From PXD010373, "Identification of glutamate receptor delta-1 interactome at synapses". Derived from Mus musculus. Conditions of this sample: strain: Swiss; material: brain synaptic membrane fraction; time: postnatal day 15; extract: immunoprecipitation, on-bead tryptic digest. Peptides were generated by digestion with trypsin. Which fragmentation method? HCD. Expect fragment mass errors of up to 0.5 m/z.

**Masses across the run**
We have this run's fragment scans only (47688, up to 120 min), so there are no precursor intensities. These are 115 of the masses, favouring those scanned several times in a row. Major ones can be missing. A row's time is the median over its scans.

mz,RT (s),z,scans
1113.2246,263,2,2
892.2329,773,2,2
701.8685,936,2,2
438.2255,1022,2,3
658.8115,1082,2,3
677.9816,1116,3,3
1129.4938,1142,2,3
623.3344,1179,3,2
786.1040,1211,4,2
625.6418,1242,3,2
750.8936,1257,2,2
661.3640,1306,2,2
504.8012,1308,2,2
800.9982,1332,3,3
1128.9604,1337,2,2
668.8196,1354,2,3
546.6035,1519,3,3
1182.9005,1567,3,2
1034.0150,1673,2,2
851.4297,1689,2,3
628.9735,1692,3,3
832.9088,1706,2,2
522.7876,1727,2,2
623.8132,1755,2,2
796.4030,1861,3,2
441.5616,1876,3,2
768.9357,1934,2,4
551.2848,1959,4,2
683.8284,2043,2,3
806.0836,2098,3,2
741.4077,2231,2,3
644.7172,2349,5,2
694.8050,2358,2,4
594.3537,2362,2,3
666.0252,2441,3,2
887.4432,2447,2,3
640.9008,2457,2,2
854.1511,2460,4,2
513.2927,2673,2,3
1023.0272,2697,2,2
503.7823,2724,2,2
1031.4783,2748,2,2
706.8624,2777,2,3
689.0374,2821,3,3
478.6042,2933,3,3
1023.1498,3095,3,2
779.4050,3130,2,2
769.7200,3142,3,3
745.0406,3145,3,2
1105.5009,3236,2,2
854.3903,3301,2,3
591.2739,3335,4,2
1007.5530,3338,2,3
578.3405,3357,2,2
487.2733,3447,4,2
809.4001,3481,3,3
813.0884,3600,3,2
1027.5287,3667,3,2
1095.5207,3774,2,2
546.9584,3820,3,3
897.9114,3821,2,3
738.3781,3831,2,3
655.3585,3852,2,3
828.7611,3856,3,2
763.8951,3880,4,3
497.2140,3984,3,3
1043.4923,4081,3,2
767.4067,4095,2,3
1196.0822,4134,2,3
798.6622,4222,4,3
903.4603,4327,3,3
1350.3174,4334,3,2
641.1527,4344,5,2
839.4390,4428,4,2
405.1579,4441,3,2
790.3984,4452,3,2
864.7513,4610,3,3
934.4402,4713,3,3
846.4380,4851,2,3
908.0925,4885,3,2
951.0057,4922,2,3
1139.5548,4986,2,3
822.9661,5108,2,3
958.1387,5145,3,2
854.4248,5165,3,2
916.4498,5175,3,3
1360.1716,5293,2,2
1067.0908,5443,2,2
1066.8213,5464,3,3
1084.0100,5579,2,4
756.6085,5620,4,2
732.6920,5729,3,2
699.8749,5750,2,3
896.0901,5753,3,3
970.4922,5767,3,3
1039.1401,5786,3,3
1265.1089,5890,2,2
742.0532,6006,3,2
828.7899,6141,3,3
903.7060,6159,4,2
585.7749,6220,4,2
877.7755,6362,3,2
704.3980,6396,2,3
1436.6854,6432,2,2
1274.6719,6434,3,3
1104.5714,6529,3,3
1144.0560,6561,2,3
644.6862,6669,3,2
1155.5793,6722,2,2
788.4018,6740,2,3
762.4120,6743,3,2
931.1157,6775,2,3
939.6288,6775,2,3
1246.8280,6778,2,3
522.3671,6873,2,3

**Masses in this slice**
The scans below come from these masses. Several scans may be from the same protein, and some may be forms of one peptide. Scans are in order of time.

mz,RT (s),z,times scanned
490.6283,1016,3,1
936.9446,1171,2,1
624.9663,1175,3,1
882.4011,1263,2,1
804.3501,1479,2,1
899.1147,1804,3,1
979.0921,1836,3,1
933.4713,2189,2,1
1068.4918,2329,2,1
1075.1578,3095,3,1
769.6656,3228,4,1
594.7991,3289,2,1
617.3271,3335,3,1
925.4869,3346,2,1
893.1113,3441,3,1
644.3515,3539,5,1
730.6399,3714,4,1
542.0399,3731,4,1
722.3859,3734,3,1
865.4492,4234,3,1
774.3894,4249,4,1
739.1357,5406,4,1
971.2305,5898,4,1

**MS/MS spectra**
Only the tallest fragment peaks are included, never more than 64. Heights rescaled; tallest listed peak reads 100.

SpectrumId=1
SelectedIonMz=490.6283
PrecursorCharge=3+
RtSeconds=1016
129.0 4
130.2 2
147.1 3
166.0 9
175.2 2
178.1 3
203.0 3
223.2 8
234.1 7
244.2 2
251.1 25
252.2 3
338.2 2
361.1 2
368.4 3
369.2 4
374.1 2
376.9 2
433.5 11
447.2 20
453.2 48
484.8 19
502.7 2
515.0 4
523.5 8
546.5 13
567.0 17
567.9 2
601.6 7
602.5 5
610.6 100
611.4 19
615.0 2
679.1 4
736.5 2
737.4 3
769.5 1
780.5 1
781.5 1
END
Explained peaks: y1 at 147.1, y2 at 244.2, y9^2 at 523.5, y10^2 at 567.0, y11^2 at 610.6, y12^2 at 679.1, y12^3 at 453.2, b2 at 251.1, b3 at 338.2, y1-H2O at 129.0, y12-H2O^3 at 447.2, a2 at 223.2, prec-H2O^3 at 484.8
Peptide: LHSSPPVVRPRPK
Reliability: confident, 99%

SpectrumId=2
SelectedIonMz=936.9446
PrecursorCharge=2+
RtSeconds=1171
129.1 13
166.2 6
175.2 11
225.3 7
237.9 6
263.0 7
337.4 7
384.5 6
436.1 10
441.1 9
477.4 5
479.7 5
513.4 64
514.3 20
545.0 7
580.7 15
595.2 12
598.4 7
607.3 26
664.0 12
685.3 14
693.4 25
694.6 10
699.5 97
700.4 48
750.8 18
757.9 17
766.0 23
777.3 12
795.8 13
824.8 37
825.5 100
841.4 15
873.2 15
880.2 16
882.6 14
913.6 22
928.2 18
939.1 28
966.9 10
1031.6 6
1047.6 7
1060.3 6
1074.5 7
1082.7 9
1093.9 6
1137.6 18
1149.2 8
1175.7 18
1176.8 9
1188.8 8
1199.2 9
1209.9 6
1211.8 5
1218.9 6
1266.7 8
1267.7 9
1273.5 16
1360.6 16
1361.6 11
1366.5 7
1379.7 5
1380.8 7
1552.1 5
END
Explained peaks: y1 at 175.2, y5 at 513.4, y7 at 685.3, y13 at 1266.7, y14 at 1379.7, y17^2 at 824.8, b2 at 225.3, b6 at 607.3, b14 at 1360.6, prec-H2O^2 at 928.2, y5 M+1 at 514.3, b14 M+1 at 1361.6
Peptide: SHPGDLGPPSKDGDPSGPR
Reliability: confident, 99%

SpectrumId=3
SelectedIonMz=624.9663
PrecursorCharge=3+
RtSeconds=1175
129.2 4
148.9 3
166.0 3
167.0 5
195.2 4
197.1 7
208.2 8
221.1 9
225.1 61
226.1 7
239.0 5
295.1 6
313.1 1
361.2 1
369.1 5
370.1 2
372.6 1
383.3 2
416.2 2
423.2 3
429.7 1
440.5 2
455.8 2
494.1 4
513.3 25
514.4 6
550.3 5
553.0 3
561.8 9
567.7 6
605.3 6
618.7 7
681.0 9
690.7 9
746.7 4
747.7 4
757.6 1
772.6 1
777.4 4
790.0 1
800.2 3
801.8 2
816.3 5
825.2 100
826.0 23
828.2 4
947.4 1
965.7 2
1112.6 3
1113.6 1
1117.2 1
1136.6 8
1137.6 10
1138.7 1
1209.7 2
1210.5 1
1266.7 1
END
The same neutral mass as scan 2, in a different charge state and at about the same time. Shared peaks include scan 2's b2, y5 and y17^2.
Explained peaks: y4 at 416.2, y5 at 513.3, y8 at 800.2, y11 at 1112.6, y12 at 1209.7, y12^2 at 605.3, y13^3 at 423.2, y14^2 at 690.7, y17^2 at 825.2, b2 at 225.1, b5 at 494.1, b14^2 at 681.0, a2 at 197.1, y5 M+1 at 514.4, y11 M+1 at 1113.6, y12 M+1 at 1210.5
Peptide: SHPGDLGPPSKDGDPSGPR
Reliability: confident, 99%

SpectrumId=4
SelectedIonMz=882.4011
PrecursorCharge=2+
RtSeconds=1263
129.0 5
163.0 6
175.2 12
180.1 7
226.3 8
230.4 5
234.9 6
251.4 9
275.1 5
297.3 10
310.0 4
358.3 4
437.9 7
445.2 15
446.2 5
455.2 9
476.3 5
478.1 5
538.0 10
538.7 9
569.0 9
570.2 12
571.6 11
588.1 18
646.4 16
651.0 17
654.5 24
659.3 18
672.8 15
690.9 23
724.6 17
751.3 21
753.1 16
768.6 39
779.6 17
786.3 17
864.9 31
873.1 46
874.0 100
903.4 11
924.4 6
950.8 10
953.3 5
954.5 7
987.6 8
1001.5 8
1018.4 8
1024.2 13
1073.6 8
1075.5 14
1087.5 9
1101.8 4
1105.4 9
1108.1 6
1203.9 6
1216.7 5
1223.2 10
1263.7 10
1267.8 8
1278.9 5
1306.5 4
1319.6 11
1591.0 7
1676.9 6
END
Explained peaks: y1 at 175.2, y4 at 445.2, y9 at 1018.4, b6 at 659.3, b10 at 1075.5, b12 at 1319.6, y9-NH3 at 1001.5, y10-H2O at 1087.5, y11-H2O at 1216.7, prec-H2O^2 at 873.1, y4 M+1 at 446.2
Peptide: HFGSTESITDEDGGRR
Reliability: probable, 90%

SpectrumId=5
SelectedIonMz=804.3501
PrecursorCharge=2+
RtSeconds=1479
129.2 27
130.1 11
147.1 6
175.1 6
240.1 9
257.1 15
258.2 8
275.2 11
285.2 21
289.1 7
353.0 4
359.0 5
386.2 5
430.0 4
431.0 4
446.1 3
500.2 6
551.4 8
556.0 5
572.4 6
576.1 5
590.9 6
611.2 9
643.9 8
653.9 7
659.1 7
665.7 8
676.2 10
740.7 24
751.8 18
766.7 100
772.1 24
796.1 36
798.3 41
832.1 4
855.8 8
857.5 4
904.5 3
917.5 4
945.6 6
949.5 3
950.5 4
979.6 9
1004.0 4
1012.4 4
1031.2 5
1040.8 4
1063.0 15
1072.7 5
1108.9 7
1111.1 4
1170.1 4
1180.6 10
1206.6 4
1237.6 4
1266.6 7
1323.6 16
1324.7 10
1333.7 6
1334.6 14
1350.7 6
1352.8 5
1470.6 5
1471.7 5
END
Against scan 4, this peptide measures about 156.10 Da lighter. Recurring here: that scan's b6 and y1. Shifted by that mass: scan 4's y4 to 289.1 (y3 here).
Explained peaks: y1 at 175.1, y3 at 289.1, y9 at 949.5, y12 at 1266.6, y13 at 1323.6, y14 at 1470.6, b2 at 285.2, b6 at 659.1, y4-H2O at 386.2, a2 at 257.1, y13 M+1 at 1324.7, y14 M+1 at 1471.7
Peptide: HFGSTESITDEDGGR
Reliability: confident, 99%

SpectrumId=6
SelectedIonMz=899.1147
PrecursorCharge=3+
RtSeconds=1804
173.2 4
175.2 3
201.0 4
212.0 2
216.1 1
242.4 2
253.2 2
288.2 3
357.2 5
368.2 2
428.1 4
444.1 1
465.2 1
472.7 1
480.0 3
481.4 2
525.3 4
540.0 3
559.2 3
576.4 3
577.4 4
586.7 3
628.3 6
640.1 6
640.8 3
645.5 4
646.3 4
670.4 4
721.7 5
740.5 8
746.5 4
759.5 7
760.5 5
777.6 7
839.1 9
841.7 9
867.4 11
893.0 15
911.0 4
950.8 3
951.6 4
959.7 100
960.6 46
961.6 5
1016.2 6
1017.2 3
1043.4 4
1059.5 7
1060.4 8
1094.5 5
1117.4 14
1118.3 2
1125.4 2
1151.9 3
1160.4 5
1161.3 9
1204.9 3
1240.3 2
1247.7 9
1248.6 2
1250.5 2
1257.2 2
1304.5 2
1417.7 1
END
Explained peaks: y1 at 175.2, y15^2 at 839.1, y17^2 at 911.0, y18^2 at 959.7, y19^2 at 1016.2, y20^2 at 1059.5, y21^2 at 1117.4, y24^2 at 1247.7, b2 at 201.0, b3 at 288.2, b4-H2O at 357.2, b6-H2O at 559.2, b8-H2O at 759.5, a2 at 173.2, prec-H2O^3 at 893.0
Peptide: SLSSSDSLPGSPTHGLPARSPTHSYR selected as M+1
Reliability: confident, 98%

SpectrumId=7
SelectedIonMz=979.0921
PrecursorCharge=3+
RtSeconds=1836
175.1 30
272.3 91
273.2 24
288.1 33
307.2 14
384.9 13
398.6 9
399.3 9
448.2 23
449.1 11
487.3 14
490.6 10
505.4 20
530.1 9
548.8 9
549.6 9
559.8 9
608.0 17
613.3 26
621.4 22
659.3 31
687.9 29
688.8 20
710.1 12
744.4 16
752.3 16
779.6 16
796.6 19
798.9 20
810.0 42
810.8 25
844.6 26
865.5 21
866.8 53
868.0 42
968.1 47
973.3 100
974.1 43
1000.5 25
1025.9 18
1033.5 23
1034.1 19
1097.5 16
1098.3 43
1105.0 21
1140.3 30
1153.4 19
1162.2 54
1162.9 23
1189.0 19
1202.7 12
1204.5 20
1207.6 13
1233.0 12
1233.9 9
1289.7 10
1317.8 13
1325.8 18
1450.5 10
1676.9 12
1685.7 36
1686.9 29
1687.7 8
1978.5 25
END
Explained peaks: y1 at 175.1, y2 at 288.1, y5 at 613.3, y5^2 at 307.2, y8 at 1000.5, y10 at 1202.7, y14 at 1676.9, y20^2 at 1207.6, b5 at 659.3, b6^2 at 398.6, b7^2 at 448.2, b8^2 at 505.4, b9^2 at 548.8, b11^2 at 687.9, b12^2 at 752.3, b13^2 at 810.0, b16^2 at 968.1, b18^2 at 1097.5, b19^2 at 1162.2, prec-H2O^3 at 973.3
Peptide: SDRYHHVNSYDEDDTTEEEPVEIR
Reliability: confident, 99%

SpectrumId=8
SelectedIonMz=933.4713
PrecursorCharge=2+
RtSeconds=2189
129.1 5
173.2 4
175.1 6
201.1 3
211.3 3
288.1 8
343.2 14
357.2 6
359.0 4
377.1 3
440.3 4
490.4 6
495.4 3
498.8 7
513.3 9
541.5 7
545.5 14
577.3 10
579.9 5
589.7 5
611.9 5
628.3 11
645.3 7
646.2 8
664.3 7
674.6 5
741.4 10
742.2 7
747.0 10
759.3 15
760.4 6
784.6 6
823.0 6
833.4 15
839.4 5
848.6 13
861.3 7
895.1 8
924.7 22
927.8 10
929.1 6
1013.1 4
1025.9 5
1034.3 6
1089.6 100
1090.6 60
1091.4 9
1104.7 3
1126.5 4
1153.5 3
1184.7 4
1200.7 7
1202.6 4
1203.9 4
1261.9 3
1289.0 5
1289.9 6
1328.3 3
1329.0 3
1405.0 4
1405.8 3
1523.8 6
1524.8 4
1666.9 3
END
Explained peaks: y1 at 175.1, y3 at 343.2, y5 at 513.3, y8 at 848.6, y11 at 1089.6, y11^2 at 545.5, y12 at 1202.6, y13^2 at 645.3, y17^2 at 833.4, b2 at 201.1, b3 at 288.1, b6 at 577.3, b7 at 664.3, b16 at 1523.8, y5-H2O at 495.4, y12-H2O at 1184.7, b4-H2O at 357.2, b7-H2O at 646.2, b8-H2O at 759.3, a2 at 173.2, prec-H2O^2 at 924.7, y11 M+1 at 1090.6, b16 M+1 at 1524.8
Peptide: SLSSSDSLPGSPTHGLPAR
Reliability: confident, 99%

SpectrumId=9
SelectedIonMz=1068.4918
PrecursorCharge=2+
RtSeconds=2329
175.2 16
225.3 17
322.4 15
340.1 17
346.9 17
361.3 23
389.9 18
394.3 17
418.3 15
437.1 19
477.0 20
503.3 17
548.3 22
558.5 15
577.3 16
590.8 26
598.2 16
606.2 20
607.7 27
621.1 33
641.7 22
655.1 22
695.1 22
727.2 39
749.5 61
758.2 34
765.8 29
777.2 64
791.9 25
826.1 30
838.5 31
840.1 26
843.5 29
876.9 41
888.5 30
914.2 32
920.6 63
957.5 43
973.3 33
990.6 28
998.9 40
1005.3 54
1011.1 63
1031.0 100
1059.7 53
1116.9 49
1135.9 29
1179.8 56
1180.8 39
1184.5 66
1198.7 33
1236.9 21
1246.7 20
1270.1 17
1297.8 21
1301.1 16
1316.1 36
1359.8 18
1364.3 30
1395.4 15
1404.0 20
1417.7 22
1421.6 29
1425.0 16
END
Explained peaks: y2 at 361.3, y4 at 577.3, y1 or b2 at 175.2, b7 or y6 at 777.2, b18^2 or y7-NH3 at 888.5, y13 or b14 at 1359.8, prec-H2O^2 at 1059.7
Peptide: SSYSSQHGGGVSPQSLSEWR
Reliability: probable, 90%

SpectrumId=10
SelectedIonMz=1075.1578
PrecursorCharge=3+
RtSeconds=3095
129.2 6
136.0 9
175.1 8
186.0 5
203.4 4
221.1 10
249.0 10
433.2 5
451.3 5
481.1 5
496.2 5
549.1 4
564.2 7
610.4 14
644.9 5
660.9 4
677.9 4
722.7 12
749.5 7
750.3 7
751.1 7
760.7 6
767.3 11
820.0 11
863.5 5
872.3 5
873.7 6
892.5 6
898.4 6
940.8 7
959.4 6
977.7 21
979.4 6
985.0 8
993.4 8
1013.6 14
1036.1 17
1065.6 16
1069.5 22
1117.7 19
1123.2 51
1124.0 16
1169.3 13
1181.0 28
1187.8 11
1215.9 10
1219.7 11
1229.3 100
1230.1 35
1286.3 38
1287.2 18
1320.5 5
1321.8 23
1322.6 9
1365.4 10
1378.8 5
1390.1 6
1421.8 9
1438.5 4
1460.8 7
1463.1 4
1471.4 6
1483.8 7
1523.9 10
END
Explained peaks: y1 at 175.1, y12 at 1219.7, y12^2 at 610.4, y22^2 at 1123.2, y23^2 at 1181.0, y24^2 at 1229.3, y24^3 at 820.0, y25^2 at 1286.3, y26^2 at 1321.8, b2 at 249.0, b4 at 451.3, b7 at 767.3, b9 at 979.4, y21-H2O^2 at 1065.6, b4-H2O at 433.2, b5-H2O at 564.2, b7-NH3 at 750.3, a2 at 221.1, prec-H2O^3 at 1069.5
Peptide: TFSDMANPDPDGSQNSLQVASTATSSGEPRR
Reliability: probable, 90%

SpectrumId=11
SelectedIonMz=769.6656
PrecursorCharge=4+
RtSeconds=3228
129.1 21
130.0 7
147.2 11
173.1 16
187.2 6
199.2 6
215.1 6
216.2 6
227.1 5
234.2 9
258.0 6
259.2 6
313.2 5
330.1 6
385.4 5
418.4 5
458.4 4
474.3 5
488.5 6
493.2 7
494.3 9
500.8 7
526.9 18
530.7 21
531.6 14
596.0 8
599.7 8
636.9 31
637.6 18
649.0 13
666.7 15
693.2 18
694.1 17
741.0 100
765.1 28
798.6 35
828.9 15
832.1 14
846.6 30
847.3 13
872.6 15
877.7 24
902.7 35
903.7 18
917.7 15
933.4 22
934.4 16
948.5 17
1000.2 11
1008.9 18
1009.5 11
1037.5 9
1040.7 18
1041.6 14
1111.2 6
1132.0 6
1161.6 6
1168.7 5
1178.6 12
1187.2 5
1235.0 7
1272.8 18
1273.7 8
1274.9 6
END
Explained peaks: y1 at 147.2, y2 at 234.2, y10^2 at 530.7, y12 at 1272.8, y12^2 at 636.9, y15^2 at 798.6, y23^2 at 1168.7, b9 at 1037.5, b14^2 at 741.0, b17^2 at 902.7, b19^2 at 1008.9, b27^3 at 948.5, a9 at 1009.5, a1 or y1-H2O at 129.1, b15^3 or y15-H2O^3 at 526.9, prec-H2O^4 at 765.1, y12 M+1 at 1273.7
Peptide: RLGRQESPLSLGADPLLPDGVQRPMASSK
Reliability: probable, 90%

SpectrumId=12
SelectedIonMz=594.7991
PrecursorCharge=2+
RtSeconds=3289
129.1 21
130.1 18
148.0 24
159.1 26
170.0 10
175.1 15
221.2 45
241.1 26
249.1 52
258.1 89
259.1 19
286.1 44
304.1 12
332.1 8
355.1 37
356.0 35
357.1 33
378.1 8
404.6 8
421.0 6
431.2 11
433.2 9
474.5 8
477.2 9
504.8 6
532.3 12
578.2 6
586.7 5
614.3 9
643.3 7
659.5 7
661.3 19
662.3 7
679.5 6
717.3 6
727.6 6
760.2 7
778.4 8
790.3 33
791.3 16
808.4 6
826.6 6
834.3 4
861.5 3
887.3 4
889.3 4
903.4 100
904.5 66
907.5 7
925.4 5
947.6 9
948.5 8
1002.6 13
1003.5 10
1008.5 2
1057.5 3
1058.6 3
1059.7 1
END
Explained peaks: y1 at 175.1, y2 at 304.1, y3 at 433.2, y4 at 532.3, y5 at 661.3, y6 at 790.3, y7 at 903.4, y8 at 1002.6, b2 at 286.1, y5-H2O at 643.3, a2 at 258.1, y5 M+1 at 662.3, y6 M+1 at 791.3, y7 M+1 at 904.5, y8 M+1 at 1003.5
Peptide: WVLEEVEER
Reliability: confident, 99%

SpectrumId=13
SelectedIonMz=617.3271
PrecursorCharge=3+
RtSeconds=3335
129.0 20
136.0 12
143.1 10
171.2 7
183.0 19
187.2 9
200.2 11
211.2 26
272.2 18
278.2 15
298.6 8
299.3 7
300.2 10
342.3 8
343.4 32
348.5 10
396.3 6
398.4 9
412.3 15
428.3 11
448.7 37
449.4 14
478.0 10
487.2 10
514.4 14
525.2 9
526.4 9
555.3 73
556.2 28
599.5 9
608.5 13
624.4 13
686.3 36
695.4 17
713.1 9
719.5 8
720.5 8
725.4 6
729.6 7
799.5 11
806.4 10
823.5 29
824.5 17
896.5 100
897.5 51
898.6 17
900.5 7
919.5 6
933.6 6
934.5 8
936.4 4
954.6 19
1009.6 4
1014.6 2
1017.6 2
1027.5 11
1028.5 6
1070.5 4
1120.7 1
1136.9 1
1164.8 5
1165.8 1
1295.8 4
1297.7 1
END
Explained peaks: y2 at 272.2, y3 at 343.4, y5 at 555.3, y5^2 at 278.2, y6 at 686.3, y7 at 799.5, y8 at 896.5, y8^2 at 448.7, y9 at 1027.5, y9^2 at 514.4, b2 at 171.2, b3 at 299.3, b4 at 428.3, b5 at 525.2, b6 at 624.4, b7 at 695.4, b7^2 at 348.5, b8 at 823.5, b8^2 at 412.3, b9 at 954.6, b9^2 at 478.0, b11 at 1164.8, b12 at 1295.8, y9-H2O at 1009.6, b8-NH3 at 806.4, b9-H2O at 936.4, a2 at 143.1, y5 M+1 at 556.2, b8 M+1 at 824.5, y8 M+1 at 897.5, y9 M+1 at 1028.5, b11 M+1 at 1165.8
Peptide: GLKEPVAQMPLMPDAPR
Reliability: confident, 99%

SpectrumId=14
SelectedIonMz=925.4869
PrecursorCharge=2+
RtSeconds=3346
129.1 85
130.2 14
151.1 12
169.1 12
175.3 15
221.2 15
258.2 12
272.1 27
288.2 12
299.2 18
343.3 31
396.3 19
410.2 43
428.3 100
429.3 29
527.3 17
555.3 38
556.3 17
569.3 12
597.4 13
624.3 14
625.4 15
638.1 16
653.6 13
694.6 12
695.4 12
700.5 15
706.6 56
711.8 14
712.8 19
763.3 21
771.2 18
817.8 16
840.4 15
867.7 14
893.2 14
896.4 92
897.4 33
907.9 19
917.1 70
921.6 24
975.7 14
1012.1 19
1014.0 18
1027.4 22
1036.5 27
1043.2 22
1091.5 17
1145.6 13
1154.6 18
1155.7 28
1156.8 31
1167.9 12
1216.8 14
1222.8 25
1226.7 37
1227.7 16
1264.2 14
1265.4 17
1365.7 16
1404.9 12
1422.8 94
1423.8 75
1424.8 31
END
Same neutral mass as scan 13, at another charge and at about the same time. The peaks in common include scan 13's b4, b6, b7, y2, y3, y5, y8 and y9.
Explained peaks: y1 at 175.3, y2 at 272.1, y3 at 343.3, y5 at 555.3, y8 at 896.4, y9 at 1027.4, y10 at 1155.7, y11 at 1226.7, y13 at 1422.8, b3 at 299.2, b4 at 428.3, b6 at 624.3, b7 at 695.4, y13-H2O at 1404.9, b4-H2O at 410.2, b4 M+1 at 429.3, y5 M+1 at 556.3, y8 M+1 at 897.4, y11 M+1 at 1227.7, y13 M+1 at 1423.8
Peptide: GLKEPVAQMPLMPDAPR
Reliability: confident, 99%

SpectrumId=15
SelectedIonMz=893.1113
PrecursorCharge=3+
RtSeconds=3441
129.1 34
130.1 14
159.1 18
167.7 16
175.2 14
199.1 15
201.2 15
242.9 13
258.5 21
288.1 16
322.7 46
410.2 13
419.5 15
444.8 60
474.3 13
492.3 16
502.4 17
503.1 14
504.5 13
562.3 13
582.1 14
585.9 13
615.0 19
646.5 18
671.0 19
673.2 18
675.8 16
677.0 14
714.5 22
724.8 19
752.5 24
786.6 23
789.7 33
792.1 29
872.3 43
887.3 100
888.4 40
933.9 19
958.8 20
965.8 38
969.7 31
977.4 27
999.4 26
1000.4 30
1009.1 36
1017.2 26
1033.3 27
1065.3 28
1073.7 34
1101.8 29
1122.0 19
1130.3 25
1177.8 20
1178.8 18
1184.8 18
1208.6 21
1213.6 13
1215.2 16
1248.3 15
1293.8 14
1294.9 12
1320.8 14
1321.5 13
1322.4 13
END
Explained peaks: y1 at 175.2, y4^2 at 258.5, y5^2 at 322.7, y7^2 at 444.8, y8^2 at 502.4, y17^2 at 1009.1, y17^3 at 673.2, y18^2 at 1073.7, y19^2 at 1130.3, b12 at 1320.8, y2 or b3-H2O at 288.1, prec-H2O^3 at 887.3
Peptide: FSALLEPSRFTAPQEDEDEARLR
Reliability: confident, 99%

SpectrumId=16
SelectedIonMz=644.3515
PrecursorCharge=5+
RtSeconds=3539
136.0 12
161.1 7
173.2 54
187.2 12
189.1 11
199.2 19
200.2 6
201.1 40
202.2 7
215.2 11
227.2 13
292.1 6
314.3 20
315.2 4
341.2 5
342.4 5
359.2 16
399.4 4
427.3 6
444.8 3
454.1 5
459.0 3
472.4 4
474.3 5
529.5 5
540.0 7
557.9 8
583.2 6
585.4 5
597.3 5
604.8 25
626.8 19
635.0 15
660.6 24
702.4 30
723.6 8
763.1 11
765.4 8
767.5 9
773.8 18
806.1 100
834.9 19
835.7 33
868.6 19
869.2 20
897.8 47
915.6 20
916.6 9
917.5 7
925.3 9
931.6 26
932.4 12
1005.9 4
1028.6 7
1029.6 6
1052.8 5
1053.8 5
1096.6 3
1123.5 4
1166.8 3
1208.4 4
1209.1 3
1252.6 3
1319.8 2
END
Explained peaks: y3 at 359.2, y4 at 474.3, y9 at 915.6, y10 at 1028.6, y11^2 at 583.2, y13 at 1319.8, y15^2 at 765.4, y20^2 at 1052.8, y20^3 at 702.4, y22^3 at 773.8, y23^2 at 1208.4, y23^3 at 806.1, y24^3 at 834.9, y26^3 at 897.8, y27^3 at 931.6, b2 at 201.1, b3 at 314.3, b4 at 427.3, y3-H2O at 341.2, b6-H2O at 597.3, b11-H2O at 1096.6, a2 at 173.2, b11^2 or b16-H2O^3 at 557.9, y17-H2O^2 or y25^3 at 868.6, y9 M+1 at 916.6
Peptide: SLILTSTSPTLPRPHSPLPGHLGSSPLDSPR
Reliability: confident, 99%

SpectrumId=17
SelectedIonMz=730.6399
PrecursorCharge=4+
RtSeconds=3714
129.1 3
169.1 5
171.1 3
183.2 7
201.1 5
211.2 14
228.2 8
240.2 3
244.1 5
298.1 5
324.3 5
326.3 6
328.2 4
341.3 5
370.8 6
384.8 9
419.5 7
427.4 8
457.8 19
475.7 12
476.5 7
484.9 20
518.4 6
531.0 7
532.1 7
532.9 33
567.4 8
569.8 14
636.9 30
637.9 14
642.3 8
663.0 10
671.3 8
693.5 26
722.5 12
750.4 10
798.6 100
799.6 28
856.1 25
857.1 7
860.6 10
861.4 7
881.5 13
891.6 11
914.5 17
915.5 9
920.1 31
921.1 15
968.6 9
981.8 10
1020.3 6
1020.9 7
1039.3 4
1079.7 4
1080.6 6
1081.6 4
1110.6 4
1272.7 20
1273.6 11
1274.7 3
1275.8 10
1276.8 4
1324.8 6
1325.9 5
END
Compared with scan 11, the neutral mass is about 156.10 Da lighter. Shared peaks include scan 11's y10^2, y12, y12^2 and y15^2. Moved by the same mass, divided by the ion's charge: that scan's b9 to 881.5 (b8 here), b14^2 to 663.0 (b13^2 here).
Explained peaks: y10^2 at 531.0, y12 at 1272.7, y12^2 at 636.9, y13^2 at 693.5, y15^2 at 798.6, y15^3 at 532.9, y16^2 at 856.1, y17^2 at 891.6, y18^2 at 920.1, y20^2 at 1020.3, b2 at 171.1, b4^2 at 228.2, b6 at 671.3, b7^2 at 384.8, b8 at 881.5, b9 at 968.6, b9^2 at 484.9, b11^2 at 569.8, b13 at 1324.8, b13^2 at 663.0, y1-H2O at 129.1, b5-NH3 at 567.4, a11 at 1110.6, y12 M+1 at 1273.6, b13 M+1 at 1325.9
Peptide: LGRQESPLSLGADPLLPDGVQRPMASSK
Reliability: confident, 99%

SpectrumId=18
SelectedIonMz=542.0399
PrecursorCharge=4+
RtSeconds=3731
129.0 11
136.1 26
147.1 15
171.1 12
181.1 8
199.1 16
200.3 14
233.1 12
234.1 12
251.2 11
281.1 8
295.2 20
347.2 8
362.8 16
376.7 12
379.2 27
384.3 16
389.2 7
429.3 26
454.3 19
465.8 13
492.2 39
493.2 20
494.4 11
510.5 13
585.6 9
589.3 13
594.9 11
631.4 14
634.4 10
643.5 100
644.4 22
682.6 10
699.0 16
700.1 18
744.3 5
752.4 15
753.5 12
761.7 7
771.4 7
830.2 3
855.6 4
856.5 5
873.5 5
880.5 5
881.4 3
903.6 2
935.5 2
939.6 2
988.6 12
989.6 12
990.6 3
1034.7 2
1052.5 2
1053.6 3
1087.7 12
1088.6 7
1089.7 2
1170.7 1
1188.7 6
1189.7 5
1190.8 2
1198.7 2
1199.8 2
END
Explained peaks: y1 at 147.1, y2 at 234.1, y3 at 347.2, y5 at 631.4, y7 at 873.5, y8 at 988.6, y9 at 1087.7, y10 at 1188.7, y10^2 at 594.9, y11^2 at 643.5, y11^3 at 429.3, b2 at 251.2, b3 at 379.2, b4 at 492.2, b5^2 at 295.2, b6 at 752.4, b6^2 at 376.7, b7 at 880.5, y1-H2O at 129.0, y7-H2O at 855.6, y7-NH3 at 856.5, y11-H2O^2 at 634.4, b2-H2O at 233.1, b5 or b10^2 at 589.3, imm Y at 136.1, b7 M+1 at 881.4, y9 M+1 at 1088.6, y10 M+1 at 1189.7
Peptide: LHQLPYQPTVDELHFLSK
Reliability: confident, 99%

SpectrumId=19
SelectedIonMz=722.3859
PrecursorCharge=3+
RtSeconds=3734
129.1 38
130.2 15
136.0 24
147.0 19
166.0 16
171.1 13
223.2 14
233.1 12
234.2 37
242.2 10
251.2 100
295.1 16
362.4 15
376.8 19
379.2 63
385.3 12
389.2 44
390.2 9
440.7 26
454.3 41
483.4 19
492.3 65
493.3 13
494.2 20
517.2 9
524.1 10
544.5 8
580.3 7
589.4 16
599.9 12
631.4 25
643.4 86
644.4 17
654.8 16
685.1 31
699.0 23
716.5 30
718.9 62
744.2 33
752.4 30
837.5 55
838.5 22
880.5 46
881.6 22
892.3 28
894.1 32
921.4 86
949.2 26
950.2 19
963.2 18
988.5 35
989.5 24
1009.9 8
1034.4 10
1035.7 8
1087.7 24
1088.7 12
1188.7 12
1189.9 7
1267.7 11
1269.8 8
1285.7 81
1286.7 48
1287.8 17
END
Same neutral mass as scan 18, at another charge and at about the same time. Shared peaks include that scan's b7, y1, y2, y5, y8, y9, y10 and y11^2.
Explained peaks: y1 at 147.0, y2 at 234.2, y4 at 494.2, y5 at 631.4, y8 at 988.5, y9 at 1087.7, y9^2 at 544.5, y10 at 1188.7, y11 at 1285.7, y11^2 at 643.4, y14^2 at 837.5, y15^2 at 894.1, y17^3 at 685.1, b2 at 251.2, b3 at 379.2, b4 at 492.3, b5 at 589.4, b5^2 at 295.1, b6 at 752.4, b6^2 at 376.8, b7 at 880.5, b7^2 at 440.7, b17^2 at 1009.9, y1-H2O at 129.1, y11-H2O at 1267.7, y16-H2O^2 at 949.2, b2-H2O at 233.1, b10-H2O^2 at 580.3, a2 at 223.2, prec-H2O^3 at 716.5, imm Y at 136.0, b4 M+1 at 493.3, b7 M+1 at 881.6, y8 M+1 at 989.5, y9 M+1 at 1088.7, y11 M+1 at 1286.7
Peptide: LHQLPYQPTVDELHFLSK
Reliability: confident, 99%

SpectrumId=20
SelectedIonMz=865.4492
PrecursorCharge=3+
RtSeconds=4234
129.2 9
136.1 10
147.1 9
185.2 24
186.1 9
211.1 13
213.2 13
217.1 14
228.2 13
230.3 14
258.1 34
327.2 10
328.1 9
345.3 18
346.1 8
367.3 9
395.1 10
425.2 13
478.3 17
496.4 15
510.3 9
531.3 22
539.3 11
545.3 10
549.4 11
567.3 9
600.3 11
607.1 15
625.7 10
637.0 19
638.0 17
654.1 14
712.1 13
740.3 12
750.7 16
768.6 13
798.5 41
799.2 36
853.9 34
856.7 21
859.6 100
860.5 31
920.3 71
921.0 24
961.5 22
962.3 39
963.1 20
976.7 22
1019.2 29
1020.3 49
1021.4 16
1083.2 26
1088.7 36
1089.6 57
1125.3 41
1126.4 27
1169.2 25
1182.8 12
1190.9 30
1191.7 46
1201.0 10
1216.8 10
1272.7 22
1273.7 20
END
Explained peaks: y1 at 147.1, y12 at 1272.7, y12^2 at 637.0, y15^2 at 798.5, y18^2 at 920.3, y19^2 at 976.7, y20^2 at 1020.3, y22^2 at 1125.3, b2 at 258.1, b3 at 345.3, y2-NH3 at 217.1, b3-H2O at 327.2, b4-NH3 or y12^3 at 425.2, y12 M+1 at 1273.7
Peptide: QESPLSLGADPLLPDGVQRPMASSK selected as M+1
Reliability: probable, 90%

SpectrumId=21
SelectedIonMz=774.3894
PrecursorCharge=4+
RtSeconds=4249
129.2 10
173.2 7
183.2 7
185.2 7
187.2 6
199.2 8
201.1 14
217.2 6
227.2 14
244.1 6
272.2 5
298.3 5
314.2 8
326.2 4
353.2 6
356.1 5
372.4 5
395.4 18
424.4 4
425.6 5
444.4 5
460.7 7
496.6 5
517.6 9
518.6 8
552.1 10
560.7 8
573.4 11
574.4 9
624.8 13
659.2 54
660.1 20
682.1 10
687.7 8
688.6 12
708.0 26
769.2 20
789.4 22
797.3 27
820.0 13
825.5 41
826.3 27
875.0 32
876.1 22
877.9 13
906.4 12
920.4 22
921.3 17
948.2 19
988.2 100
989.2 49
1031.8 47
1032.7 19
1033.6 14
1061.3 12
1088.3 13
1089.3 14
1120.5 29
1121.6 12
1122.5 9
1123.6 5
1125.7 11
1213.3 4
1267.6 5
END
Explained peaks: y3^2 at 173.2, y4 at 444.4, y5 at 573.4, y11 at 1125.7, y15^2 at 797.3, y16^2 at 825.5, y17^2 at 875.0, y19^2 at 988.2, y19^3 at 659.2, y20^2 at 1031.8, y21^2 at 1088.3, b7 at 789.4, b7^2 at 395.4, b8 at 920.4, b8^2 at 460.7, b9^2 at 517.6, b10 at 1120.5, a1 at 129.2, b10 M+1 at 1121.6
Peptide: RGSMNNEMLSPEVGPVRDPLADGVEVLGR
Reliability: probable, 90%

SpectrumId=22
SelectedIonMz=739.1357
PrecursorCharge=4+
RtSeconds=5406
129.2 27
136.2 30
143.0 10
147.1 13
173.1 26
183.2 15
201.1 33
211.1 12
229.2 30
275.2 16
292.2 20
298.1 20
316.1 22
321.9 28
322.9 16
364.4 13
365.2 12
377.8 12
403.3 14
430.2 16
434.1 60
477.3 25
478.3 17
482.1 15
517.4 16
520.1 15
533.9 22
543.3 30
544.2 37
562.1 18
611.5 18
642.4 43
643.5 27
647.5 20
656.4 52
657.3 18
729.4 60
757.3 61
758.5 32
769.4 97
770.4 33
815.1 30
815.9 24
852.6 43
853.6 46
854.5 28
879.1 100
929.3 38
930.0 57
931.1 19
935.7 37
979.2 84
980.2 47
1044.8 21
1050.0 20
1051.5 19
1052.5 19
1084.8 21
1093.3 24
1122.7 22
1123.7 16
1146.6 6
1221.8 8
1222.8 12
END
Explained peaks: y1 at 147.1, y2 at 275.2, y3 at 403.3, y5 at 647.5, y8 at 1051.5, y9 at 1122.7, y9^2 at 562.1, y10 at 1221.8, y10^2 at 611.5, y12^2 at 757.3, y14^2 at 879.1, y15^2 at 935.7, y16^2 at 979.2, y17^2 at 1044.8, y18^2 at 1093.3, y18^3 at 729.4, b3 at 430.2, b4 at 543.3, b5 at 656.4, b6 at 769.4, b7^2 at 434.1, y1-H2O at 129.2, imm Y at 136.2, b5 M+1 at 657.3, b6 M+1 at 770.4, y9 M+1 at 1123.7
Peptide: EYHILLPMSLDEYQVAQLYMIQKK
Reliability: confident, 98%

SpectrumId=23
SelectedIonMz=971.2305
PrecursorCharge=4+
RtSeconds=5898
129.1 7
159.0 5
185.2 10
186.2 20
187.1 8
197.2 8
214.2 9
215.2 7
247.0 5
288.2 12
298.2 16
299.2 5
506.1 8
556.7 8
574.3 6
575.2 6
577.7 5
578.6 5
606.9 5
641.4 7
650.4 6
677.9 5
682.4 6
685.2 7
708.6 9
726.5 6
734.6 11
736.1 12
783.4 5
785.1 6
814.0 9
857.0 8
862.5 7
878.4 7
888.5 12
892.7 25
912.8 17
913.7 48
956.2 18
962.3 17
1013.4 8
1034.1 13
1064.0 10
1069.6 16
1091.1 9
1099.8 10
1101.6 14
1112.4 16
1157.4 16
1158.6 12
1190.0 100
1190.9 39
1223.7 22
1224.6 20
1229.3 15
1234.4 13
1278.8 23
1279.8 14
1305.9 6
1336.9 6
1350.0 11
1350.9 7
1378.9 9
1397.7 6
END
Explained peaks: y6 at 682.4, y9 at 913.7, y13^2 at 726.5, y16^2 at 862.5, y18^2 at 962.3, y19^3 at 685.2, y20^2 at 1091.1, y22^2 at 1190.0, y1-H2O at 129.1, imm W at 159.0
Peptide: QTSQRPGGSGPQQPPPTKELSNSASWQHGSSPSHTLK
Reliability: probable, 90%

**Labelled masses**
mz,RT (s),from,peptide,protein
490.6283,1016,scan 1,LHSSPPVVRPRPK,Mast1
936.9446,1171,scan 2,SHPGDLGPPSKDGDPSGPR,Mast1
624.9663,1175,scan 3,SHPGDLGPPSKDGDPSGPR,Mast1
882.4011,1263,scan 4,HFGSTESITDEDGGRR,Mast1
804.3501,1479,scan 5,HFGSTESITDEDGGR,Mast1
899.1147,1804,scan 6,SLSSSDSLPGSPTHGLPARSPTHSYR selected as M+1,Mast1
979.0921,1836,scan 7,SDRYHHVNSYDEDDTTEEEPVEIR,Mast1
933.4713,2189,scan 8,SLSSSDSLPGSPTHGLPAR,Mast1
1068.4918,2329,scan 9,SSYSSQHGGGVSPQSLSEWR,Pitpnm1
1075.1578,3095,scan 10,TFSDMANPDPDGSQNSLQVASTATSSGEPRR,Pitpnm1
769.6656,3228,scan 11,RLGRQESPLSLGADPLLPDGVQRPMASSK,Mast1
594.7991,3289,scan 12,WVLEEVEER,Mast1
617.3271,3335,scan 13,GLKEPVAQMPLMPDAPR,Mast1
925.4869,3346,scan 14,GLKEPVAQMPLMPDAPR,Mast1
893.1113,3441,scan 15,FSALLEPSRFTAPQEDEDEARLR,Mast1
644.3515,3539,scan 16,SLILTSTSPTLPRPHSPLPGHLGSSPLDSPR,Mast1
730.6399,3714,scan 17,LGRQESPLSLGADPLLPDGVQRPMASSK,Mast1
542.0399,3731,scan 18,LHQLPYQPTVDELHFLSK,Mast1
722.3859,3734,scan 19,LHQLPYQPTVDELHFLSK,Mast1
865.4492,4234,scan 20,QESPLSLGADPLLPDGVQRPMASSK selected as M+1,Mast1
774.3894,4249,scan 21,RGSMNNEMLSPEVGPVRDPLADGVEVLGR,Pitpnm1
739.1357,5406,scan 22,EYHILLPMSLDEYQVAQLYMIQKK,Pitpnm1
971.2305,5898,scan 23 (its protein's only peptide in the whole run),QTSQRPGGSGPQQPPPTKELSNSASWQHGSSPSHTLK,Mast4 (rests on one peptide)

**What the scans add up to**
- Scans 1, 2, 3, 4, 5, 6, 7, 8, 11, 12, 13, 14, 15, 16, 17, 18, 19 and 20: 15 peptides of Microtubule-associated serine/threonine-protein kinase 1 (Mast1, Q9R1L5). These scans cover residues 36-66, 118-151, 681-704, 800-822, 861-879, 1119-1144, 1241-1253, 1332-1360, 1460-1476 and 1481-1489 of its 1570 residues.
- Scans 9, 10, 21 and 22: 4 peptides of Membrane-associated phosphatidylinositol transfer protein 1 (Pitpnm1, O35954). These scans cover residues 5-28, 315-334, 591-619 and 632-662 of its 1243 residues.